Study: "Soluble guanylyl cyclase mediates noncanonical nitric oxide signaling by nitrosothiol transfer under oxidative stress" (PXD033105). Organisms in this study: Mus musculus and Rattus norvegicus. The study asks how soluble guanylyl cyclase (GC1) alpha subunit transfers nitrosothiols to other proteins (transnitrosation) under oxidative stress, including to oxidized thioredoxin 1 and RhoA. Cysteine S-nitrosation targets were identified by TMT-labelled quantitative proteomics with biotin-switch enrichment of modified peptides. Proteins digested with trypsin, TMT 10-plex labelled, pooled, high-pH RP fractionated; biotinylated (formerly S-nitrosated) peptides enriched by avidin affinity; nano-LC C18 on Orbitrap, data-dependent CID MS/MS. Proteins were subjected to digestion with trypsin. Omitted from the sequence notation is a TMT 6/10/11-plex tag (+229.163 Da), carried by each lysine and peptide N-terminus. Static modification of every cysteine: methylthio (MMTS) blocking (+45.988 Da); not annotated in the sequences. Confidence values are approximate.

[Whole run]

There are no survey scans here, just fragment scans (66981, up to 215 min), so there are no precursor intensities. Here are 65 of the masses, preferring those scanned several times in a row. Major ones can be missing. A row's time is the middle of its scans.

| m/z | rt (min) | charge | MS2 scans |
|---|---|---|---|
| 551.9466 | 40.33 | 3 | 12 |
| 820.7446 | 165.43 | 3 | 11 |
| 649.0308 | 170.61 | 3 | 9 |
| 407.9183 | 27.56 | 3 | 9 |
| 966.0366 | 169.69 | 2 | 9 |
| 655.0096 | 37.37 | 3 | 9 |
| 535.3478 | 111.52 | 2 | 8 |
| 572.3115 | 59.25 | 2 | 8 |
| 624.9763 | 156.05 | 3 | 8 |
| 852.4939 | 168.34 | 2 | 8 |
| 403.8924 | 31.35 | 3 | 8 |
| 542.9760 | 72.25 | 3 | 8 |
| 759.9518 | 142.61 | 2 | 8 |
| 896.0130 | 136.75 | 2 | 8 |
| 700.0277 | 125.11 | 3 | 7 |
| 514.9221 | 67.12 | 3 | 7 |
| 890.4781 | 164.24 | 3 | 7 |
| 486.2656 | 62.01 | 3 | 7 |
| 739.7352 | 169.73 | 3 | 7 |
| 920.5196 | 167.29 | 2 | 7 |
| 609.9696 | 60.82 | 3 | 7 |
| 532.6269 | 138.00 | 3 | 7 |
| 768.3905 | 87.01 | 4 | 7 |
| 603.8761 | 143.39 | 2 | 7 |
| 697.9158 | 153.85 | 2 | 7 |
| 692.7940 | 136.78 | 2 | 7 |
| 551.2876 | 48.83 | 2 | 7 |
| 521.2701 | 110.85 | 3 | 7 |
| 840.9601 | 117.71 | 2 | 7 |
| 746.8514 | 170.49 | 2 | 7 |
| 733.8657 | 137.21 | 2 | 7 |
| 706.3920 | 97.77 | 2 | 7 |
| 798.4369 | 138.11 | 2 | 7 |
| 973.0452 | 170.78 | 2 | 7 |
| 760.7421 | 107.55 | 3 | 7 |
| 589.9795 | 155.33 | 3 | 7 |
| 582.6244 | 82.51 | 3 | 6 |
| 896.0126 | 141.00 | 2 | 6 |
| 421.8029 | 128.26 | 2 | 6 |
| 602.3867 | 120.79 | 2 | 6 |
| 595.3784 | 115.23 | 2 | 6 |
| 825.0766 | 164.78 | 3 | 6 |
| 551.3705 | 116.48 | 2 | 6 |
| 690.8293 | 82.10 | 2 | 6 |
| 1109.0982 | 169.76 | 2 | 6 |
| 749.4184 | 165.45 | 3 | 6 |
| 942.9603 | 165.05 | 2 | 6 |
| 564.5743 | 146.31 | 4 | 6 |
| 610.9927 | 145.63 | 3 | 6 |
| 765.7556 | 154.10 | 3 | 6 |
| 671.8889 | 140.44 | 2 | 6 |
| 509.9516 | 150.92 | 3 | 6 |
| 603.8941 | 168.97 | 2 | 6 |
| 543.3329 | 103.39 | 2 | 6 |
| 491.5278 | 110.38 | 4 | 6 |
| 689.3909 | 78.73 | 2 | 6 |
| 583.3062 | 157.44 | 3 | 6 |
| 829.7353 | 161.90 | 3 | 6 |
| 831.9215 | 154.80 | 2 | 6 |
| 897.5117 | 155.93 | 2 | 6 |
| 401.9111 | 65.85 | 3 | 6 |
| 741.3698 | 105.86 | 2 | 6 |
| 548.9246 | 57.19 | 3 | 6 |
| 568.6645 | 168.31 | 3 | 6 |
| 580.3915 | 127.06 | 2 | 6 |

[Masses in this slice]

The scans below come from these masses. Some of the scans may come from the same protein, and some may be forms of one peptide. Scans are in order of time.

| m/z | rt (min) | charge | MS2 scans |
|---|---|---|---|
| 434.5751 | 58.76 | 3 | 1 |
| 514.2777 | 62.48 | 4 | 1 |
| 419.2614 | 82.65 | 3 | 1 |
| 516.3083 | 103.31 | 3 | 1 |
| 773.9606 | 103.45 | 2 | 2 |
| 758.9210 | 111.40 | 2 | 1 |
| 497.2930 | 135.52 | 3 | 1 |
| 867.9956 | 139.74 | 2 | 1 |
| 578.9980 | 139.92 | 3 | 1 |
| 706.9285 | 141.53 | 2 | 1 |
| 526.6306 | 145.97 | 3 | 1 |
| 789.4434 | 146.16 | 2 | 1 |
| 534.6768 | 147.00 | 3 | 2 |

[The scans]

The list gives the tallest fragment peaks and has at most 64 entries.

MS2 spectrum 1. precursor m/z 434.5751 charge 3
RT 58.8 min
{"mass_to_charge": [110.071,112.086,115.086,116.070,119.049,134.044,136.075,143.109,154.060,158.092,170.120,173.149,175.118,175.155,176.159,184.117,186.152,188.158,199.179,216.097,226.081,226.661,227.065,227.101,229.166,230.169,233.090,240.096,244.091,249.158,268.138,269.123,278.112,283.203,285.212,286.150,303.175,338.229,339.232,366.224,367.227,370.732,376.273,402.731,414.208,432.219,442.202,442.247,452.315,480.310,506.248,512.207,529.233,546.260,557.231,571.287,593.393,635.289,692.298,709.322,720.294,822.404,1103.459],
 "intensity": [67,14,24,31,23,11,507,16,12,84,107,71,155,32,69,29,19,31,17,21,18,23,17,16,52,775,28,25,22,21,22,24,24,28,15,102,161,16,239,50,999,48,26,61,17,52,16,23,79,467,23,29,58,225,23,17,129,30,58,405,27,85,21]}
ID: HILYNEQR
How sure: 99%
Source protein: Signal transducer and activator of transcription 5A (Stat5a, Q62771, Rattus norvegicus) (or a close relative)
Ion assignments:
| m/z | ion |
|---|---|
| 110.071 | imm H |
| 112.086 | imm R-NH3 |
| 136.075 | imm Y |
| 158.092 | y1-NH3 |
| 175.118 | y1 |
| 184.117 | b1^2+ |
| 216.097 | int(NE-CO) |
| 226.081 | int(NE-H2O) |
| 230.169 | tag ion |
| 244.091 | int(NE) |
| 278.112 | int(YN) |
| 286.150 | y2-NH3 |
| 303.175 | y2 |
| 339.232 | a1 |
| 367.227 | b1 |
| 414.208 | y3-H2O |
| 432.219 | y3 |
| 452.315 | a2 |
| 480.310 | b2 |
| 529.233 | y4-NH3 |
| 546.260 | y4 |
| 593.393 | b3 |
| 692.298 | y5-NH3 |
| 709.322 | y5 |
| 822.404 | y6 |

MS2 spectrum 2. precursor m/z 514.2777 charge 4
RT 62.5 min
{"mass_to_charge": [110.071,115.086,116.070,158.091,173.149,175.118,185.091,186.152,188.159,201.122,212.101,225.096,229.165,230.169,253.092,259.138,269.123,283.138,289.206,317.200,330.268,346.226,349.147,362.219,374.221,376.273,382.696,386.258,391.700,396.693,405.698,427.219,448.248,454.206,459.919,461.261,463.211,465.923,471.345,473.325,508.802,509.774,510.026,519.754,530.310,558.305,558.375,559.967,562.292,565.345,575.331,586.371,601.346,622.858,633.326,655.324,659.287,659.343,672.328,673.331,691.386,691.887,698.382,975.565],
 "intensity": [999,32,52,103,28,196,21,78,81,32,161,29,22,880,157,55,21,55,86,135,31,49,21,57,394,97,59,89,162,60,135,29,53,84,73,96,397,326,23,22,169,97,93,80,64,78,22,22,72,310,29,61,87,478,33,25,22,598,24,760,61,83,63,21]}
ID: SGPSDHDLKPNATTR
How sure: 99%
Source protein: Phosphatidylinositol 3-kinase catalytic subunit type 3 (Pik3c3, O88763, Rattus norvegicus)
Ion assignments:
| m/z | ion |
|---|---|
| 110.071 | imm H |
| 158.091 | y1-NH3 |
| 175.118 | y1 |
| 185.091 | int(PS) |
| 212.101 | int(PN) |
| 225.096 | int(DH-CO) |
| 230.169 | tag ion |
| 253.092 | int(DH) |
| 259.138 | y2-NH3 |
| 283.138 | int(PNA) |
| 289.206 | a1 |
| 317.200 | b1 |
| 346.226 | a2 |
| 374.221 | b2 |
| 396.693 | b6-H2O^2+ |
| 405.698 | b6^2+ |
| 448.248 | y4 |
| 454.206 | b7-H2O^2+ |
| 461.261 | y10^3+ |
| 463.211 | b7^2+ |
| 465.923 | b9^3+ |
| 471.345 | int(LK) |
| 508.802 | y7^2+ |
| 509.774 | precursor-H2O^4+ |
| 510.026 | precursor-NH3^4+ |
| 519.754 | b8^2+ |
| 530.310 | a4 |
| 558.305 | b4 |
| 559.967 | b12^3+ |
| 562.292 | y5 |
| 565.345 | y8^2+ |
| 586.371 | int(DLK) |
| 622.858 | y9^2+ |
| 655.324 | b5-H2O |
| 659.343 | y6 |
| 673.331 | b5 |
| 691.386 | y10^2+ |
| 691.887 | y10^2+ 13C |
| 698.382 | b9^2+ |

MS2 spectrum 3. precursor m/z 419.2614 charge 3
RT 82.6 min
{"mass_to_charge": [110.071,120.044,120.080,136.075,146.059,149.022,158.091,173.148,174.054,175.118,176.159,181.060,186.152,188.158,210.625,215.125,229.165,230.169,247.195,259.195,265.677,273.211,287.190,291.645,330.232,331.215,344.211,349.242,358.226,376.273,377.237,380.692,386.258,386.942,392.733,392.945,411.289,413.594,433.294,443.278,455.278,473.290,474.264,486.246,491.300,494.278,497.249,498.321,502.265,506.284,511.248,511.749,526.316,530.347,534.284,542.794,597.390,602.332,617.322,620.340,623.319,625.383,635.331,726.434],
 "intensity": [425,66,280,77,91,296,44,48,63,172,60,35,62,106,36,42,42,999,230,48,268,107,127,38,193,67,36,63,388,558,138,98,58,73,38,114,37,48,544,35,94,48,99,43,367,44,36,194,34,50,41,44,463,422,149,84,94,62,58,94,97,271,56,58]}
ID: GAPAVTPGK
How sure: 99%
Source protein: Treacle protein (Tcof1, O08784, Mus musculus)
Ion assignments:
| m/z | ion |
|---|---|
| 230.169 | tag ion |
| 259.195 | a1 |
| 265.677 | y3^2+ |
| 287.190 | b1 |
| 330.232 | a2 |
| 358.226 | b2 |
| 376.273 | y1 |
| 433.294 | y2 |
| 455.278 | b3 |
| 498.321 | a4 |
| 526.316 | b4 |
| 530.347 | y3 |
| 597.390 | a5 |
| 625.383 | b5 |
| 726.434 | b6 |

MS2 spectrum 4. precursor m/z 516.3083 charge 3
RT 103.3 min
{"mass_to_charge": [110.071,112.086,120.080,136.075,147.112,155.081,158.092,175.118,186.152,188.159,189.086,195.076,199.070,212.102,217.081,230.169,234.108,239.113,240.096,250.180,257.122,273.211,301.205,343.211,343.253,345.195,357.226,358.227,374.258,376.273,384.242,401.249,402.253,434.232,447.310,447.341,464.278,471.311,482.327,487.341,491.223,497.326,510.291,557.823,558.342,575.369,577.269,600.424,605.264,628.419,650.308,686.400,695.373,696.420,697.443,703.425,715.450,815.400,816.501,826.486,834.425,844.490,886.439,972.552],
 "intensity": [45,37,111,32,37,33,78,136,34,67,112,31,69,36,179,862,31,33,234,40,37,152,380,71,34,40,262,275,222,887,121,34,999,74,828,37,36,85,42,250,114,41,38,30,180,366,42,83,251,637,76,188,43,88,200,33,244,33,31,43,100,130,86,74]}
ID: ATIISEQQAK
How sure: 99%
Source protein: Signal transducer and activator of transcription 5A (Stat5a, Q62771, Rattus norvegicus) (or a close relative)
Ion assignments:
| m/z | ion |
|---|---|
| 189.086 | int(SE-CO) |
| 199.070 | int(SE-H2O) |
| 217.081 | int(SE) |
| 230.169 | tag ion |
| 257.122 | int(QQ) |
| 273.211 | a1 |
| 301.205 | b1 |
| 374.258 | a2 |
| 376.273 | y1 |
| 384.242 | b2-H2O |
| 402.253 | b2 |
| 447.310 | y2 |
| 487.341 | a3 |
| 497.326 | b3-H2O |
| 558.342 | y3-NH3 |
| 575.369 | y3 |
| 600.424 | a4 |
| 628.419 | b4 |
| 686.400 | y4-NH3 |
| 697.443 | b5-H2O |
| 703.425 | y4 |
| 715.450 | b5 |
| 816.501 | a6 |
| 826.486 | b6-H2O |
| 844.490 | b6 |
| 972.552 | b7 |

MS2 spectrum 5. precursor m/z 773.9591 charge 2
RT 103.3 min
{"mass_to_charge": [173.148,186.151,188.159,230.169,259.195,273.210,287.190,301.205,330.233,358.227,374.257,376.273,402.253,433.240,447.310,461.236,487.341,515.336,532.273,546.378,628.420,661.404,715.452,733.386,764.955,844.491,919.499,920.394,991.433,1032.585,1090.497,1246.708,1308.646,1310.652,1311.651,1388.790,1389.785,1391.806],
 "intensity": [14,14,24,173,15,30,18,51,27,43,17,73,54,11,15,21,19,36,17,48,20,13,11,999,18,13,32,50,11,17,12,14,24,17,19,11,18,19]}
The same neutral mass as scan 4, at another charge and at about the same time. Recurring here: that scan's b1, b2, b4, b5, b6, y1 and y2.
ID: ATIISEQQAK
How sure: 99%
Source protein: Signal transducer and activator of transcription 5A (Stat5a, Q62771, Rattus norvegicus) (or a close relative)
Ion assignments:
| m/z | ion |
|---|---|
| 230.169 | tag ion |
| 273.210 | a1 |
| 301.205 | b1 |
| 374.257 | a2 |
| 376.273 | y1 |
| 402.253 | b2 |
| 447.310 | y2 |
| 487.341 | a3 |
| 515.336 | b3 |
| 628.420 | b4 |
| 715.452 | b5 |
| 764.955 | precursor-H2O^2+ |
| 844.491 | b6 |
| 919.499 | y6 |
| 1032.585 | y7 |
| 1246.708 | y9 |

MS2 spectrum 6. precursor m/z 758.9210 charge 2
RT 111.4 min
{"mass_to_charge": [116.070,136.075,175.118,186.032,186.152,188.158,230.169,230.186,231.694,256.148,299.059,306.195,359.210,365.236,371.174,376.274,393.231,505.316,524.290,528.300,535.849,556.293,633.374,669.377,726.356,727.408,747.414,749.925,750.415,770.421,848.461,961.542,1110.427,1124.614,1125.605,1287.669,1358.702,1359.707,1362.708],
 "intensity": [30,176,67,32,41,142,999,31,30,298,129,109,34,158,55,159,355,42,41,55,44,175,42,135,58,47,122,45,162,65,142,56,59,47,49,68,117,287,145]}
ID: YYLTNQEK
How sure: 99%
Source protein: Phosphatidylinositol 3-kinase catalytic subunit type 3 (Pik3c3, O88763, Rattus norvegicus)
Ion assignments:
| m/z | ion |
|---|---|
| 136.075 | imm Y |
| 230.169 | tag ion |
| 365.236 | a1 |
| 376.274 | y1 |
| 393.231 | b1 |
| 505.316 | y2 |
| 528.300 | a2 |
| 556.293 | b2 |
| 633.374 | y3 |
| 669.377 | b3 |
| 747.414 | y4 |
| 770.421 | b4 |
| 848.461 | y5 |
| 961.542 | y6 |
| 1124.614 | y7 |

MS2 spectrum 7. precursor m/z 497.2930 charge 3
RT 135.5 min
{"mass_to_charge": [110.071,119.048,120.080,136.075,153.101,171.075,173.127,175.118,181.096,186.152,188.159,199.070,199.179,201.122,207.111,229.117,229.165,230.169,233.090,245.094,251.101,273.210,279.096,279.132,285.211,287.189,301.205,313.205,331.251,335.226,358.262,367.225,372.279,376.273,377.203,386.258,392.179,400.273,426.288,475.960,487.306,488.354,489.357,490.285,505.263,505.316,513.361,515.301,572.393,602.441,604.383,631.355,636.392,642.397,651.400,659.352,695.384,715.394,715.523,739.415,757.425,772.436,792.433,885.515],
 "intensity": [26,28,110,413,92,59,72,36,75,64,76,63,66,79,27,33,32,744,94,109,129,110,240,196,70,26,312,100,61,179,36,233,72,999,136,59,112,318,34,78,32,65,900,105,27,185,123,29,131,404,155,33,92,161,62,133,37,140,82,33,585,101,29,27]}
ID: AVLEDPM(ox)LK
How sure: 99%
Source protein: Phosphatidylinositol 3-kinase catalytic subunit type 3 (Pik3c3, O88763, Rattus norvegicus)
Ion assignments:
| m/z | ion |
|---|---|
| 230.169 | tag ion |
| 245.094 | int(PM(ox)) |
| 273.210 | a1 |
| 301.205 | b1 |
| 335.226 | y4-CH4SO^2+ |
| 358.262 | y1-H2O |
| 367.225 | y4^2+ |
| 372.279 | a2 |
| 376.273 | y1 |
| 400.273 | b2 |
| 475.960 | precursor-CH4SO^3+ |
| 489.357 | y2 |
| 513.361 | b3 |
| 572.393 | y3-CH4SO |
| 636.392 | y3 |
| 642.397 | b4 |
| 739.415 | b5-H2O |
| 757.425 | b5 |

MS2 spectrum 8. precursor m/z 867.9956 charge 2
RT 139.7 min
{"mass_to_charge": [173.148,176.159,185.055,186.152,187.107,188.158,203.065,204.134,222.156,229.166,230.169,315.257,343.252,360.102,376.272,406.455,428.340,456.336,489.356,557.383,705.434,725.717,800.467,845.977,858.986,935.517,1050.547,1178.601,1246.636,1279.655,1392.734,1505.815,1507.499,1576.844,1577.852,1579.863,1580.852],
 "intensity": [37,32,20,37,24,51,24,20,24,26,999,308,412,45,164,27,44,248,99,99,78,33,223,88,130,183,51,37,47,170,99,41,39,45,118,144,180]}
ID: LITQDTESELK
How sure: 99%
Source protein: Signal transducer and activator of transcription 5A (Stat5a, Q62771, Rattus norvegicus) (or a close relative)
Ion assignments:
| m/z | ion |
|---|---|
| 230.169 | tag ion |
| 315.257 | a1 |
| 343.252 | b1 |
| 376.272 | y1 |
| 428.340 | a2 |
| 456.336 | b2 |
| 489.356 | y2 |
| 557.383 | b3 |
| 705.434 | y4 |
| 800.467 | b5 |
| 858.986 | precursor-H2O^2+ |
| 935.517 | y6 |
| 1050.547 | y7 |
| 1178.601 | y8 |
| 1246.636 | b9 |
| 1279.655 | y9 |
| 1392.734 | y10 |

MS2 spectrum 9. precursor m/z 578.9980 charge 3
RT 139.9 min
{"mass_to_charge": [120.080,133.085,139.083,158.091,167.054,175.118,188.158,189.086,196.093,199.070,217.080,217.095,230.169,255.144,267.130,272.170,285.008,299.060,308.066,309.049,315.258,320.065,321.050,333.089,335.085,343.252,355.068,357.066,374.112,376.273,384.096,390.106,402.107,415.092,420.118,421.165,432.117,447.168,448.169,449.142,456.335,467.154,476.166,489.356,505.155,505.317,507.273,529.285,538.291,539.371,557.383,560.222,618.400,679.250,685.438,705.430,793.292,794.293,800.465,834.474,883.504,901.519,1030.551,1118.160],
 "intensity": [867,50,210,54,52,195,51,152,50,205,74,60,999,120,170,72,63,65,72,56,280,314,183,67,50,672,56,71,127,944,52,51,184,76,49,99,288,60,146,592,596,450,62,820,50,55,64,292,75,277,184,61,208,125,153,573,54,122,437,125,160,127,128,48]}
Same neutral mass as scan 8, in a different charge state and at about the same time. Shared peaks include scan 8's b1, b2, b3, b5, y1, y2 and y4.
ID: LITQDTESELK
How sure: 99%
Source protein: Signal transducer and activator of transcription 5A (Stat5a, Q62771, Rattus norvegicus) (or a close relative)
Ion assignments:
| m/z | ion |
|---|---|
| 189.086 | int(DT-CO) |
| 199.070 | int(DT-H2O) |
| 217.080 | int(DT) |
| 230.169 | tag ion |
| 315.258 | a1 |
| 343.252 | b1 |
| 376.273 | y1 |
| 447.168 | int(TESE) |
| 456.335 | b2 |
| 489.356 | y2 |
| 539.371 | b3-H2O |
| 557.383 | b3 |
| 618.400 | y3 |
| 685.438 | b4 |
| 705.430 | y4 |
| 800.465 | b5 |
| 834.474 | y5 |
| 883.504 | b6-H2O |
| 901.519 | b6 |
| 1030.551 | b7 |

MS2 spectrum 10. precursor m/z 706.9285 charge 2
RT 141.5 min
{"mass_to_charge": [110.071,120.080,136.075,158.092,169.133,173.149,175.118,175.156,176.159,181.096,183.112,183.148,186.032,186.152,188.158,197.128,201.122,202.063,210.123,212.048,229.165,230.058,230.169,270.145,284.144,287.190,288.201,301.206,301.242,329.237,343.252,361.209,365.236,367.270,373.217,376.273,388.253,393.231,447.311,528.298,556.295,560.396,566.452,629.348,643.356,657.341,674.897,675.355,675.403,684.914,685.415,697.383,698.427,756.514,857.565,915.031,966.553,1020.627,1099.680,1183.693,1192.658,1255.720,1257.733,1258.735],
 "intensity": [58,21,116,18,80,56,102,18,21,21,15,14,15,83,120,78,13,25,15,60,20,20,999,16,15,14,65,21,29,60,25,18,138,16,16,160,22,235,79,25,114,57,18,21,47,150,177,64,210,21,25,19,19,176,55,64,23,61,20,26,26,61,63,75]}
ID: YYTPVLAK
How sure: 99%
Source protein: Signal transducer and activator of transcription 5A (Stat5a, Q62771, Rattus norvegicus)
Ion assignments:
| m/z | ion |
|---|---|
| 136.075 | imm Y |
| 230.169 | tag ion |
| 365.236 | a1 |
| 376.273 | y1 |
| 393.231 | b1 |
| 447.311 | y2 |
| 528.298 | a2 |
| 556.295 | b2 |
| 560.396 | y3 |
| 629.348 | a3 |
| 657.341 | b3 |
| 698.427 | precursor-NH3^2+ |
| 756.514 | y5 |
| 857.565 | y6 |
| 966.553 | b6 |
| 1020.627 | y7 |

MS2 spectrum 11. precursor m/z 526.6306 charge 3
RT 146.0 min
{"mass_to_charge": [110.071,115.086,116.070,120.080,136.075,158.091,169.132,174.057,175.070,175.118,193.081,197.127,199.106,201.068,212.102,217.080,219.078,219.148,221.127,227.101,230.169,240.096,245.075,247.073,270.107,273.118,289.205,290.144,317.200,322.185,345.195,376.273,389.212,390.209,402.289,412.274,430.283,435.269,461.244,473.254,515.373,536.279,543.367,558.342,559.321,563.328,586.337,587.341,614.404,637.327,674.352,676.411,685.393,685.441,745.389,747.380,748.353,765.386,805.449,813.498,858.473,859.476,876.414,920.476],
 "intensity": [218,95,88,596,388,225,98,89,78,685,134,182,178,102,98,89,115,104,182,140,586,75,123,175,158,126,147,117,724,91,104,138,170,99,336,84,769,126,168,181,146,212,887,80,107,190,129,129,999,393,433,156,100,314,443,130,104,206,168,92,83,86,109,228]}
ID: SLLAAQQTFVDR
How sure: 99%
Source protein: Phosphatidylinositol 3-kinase catalytic subunit type 3 (Pik3c3, O88763, Rattus norvegicus)
Ion assignments:
| m/z | ion |
|---|---|
| 120.080 | imm F |
| 158.091 | y1-NH3 |
| 175.118 | y1 |
| 230.169 | tag ion |
| 273.118 | y2-NH3 |
| 289.205 | a1 |
| 290.144 | y2 |
| 317.200 | b1 |
| 389.212 | y3 |
| 402.289 | a2 |
| 412.274 | b2-H2O |
| 430.283 | b2 |
| 515.373 | a3 |
| 536.279 | y4 |
| 543.367 | b3 |
| 614.404 | b4 |
| 637.327 | y5 |
| 685.441 | b5 |
| 747.380 | y6-H2O |
| 748.353 | y6-NH3 |
| 765.386 | y6 |
| 813.498 | b6 |
| 876.414 | y7-NH3 |

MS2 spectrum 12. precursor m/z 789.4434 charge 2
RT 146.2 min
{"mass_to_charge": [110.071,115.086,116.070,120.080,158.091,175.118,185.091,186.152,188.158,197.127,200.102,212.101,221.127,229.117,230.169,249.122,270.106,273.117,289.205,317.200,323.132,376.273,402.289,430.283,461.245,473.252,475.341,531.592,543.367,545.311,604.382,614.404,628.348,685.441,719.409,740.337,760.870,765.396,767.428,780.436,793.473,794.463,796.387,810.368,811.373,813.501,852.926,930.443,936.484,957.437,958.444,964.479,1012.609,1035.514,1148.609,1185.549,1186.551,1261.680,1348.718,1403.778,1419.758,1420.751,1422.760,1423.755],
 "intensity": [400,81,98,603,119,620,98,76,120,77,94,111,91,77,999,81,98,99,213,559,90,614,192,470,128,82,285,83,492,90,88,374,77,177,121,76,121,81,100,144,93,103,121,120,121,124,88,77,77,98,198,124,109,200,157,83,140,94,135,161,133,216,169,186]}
Same neutral mass as scan 11, in a different charge state and at about the same time. Recurring here: that scan's b1, b2, b3, b4, b5, b6 and y1.
ID: SLLAAQQTFVDR
How sure: 99%
Source protein: Phosphatidylinositol 3-kinase catalytic subunit type 3 (Pik3c3, O88763, Rattus norvegicus)
Ion assignments:
| m/z | ion |
|---|---|
| 120.080 | imm F |
| 158.091 | y1-NH3 |
| 175.118 | y1 |
| 200.102 | int(AQ) |
| 221.127 | int(TF-CO) |
| 230.169 | tag ion |
| 249.122 | int(TF) |
| 273.117 | y2-NH3 |
| 289.205 | a1 |
| 317.200 | b1 |
| 402.289 | a2 |
| 430.283 | b2 |
| 543.367 | b3 |
| 614.404 | b4 |
| 685.441 | b5 |
| 780.436 | precursor-H2O^2+ |
| 813.501 | b6 |
| 964.479 | y8 |
| 1035.514 | y9 |
| 1148.609 | y10 |
| 1261.680 | y11 |

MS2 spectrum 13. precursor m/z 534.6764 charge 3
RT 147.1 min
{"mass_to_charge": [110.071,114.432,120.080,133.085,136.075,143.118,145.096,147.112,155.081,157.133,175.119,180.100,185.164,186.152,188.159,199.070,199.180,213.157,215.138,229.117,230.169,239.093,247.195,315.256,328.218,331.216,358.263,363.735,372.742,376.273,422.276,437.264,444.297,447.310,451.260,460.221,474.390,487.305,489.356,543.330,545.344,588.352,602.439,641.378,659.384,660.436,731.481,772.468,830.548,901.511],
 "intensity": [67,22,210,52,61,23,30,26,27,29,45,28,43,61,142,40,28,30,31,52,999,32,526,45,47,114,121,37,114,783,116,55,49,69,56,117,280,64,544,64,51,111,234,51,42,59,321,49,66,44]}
ID: no peptide assigned

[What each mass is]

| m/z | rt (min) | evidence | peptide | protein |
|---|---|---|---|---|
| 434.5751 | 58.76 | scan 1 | HILYNEQR | Stat5a (or a close relative) |
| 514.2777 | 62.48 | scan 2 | SGPSDHDLKPNATTR | Pik3c3 |
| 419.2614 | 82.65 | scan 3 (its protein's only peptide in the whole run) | GAPAVTPGK | Tcof1 (rests on one peptide) |
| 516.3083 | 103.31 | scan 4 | ATIISEQQAK | Stat5a (or a close relative) |
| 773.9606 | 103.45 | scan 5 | ATIISEQQAK | Stat5a (or a close relative) |
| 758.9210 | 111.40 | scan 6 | YYLTNQEK | Pik3c3 |
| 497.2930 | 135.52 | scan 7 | AVLEDPM(ox)LK | Pik3c3 |
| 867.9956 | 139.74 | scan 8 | LITQDTESELK | Stat5a (or a close relative) |
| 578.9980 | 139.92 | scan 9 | LITQDTESELK | Stat5a (or a close relative) |
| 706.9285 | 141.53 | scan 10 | YYTPVLAK | Stat5a |
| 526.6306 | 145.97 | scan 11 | SLLAAQQTFVDR | Pik3c3 |
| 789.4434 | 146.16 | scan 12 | SLLAAQQTFVDR | Pik3c3 |
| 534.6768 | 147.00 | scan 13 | unlabelled | - |

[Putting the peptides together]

- Scans 1, 4, 5, 8, 9 and 10: 4 peptides of Signal transducer and activator of transcription 5A (Stat5a, Q62771, Rattus norvegicus). These scans cover residues 111-118, 153-163, 371-380 and 682-689 of its 793 residues. 3 of the peptides could also come from a close relative.
- Scans 2, 6, 7, 11 and 12: 4 peptides of Phosphatidylinositol 3-kinase catalytic subunit type 3 (Pik3c3, O88763, Rattus norvegicus). These scans cover residues 37-45, 279-293, 321-328 and 540-551 of its 887 residues.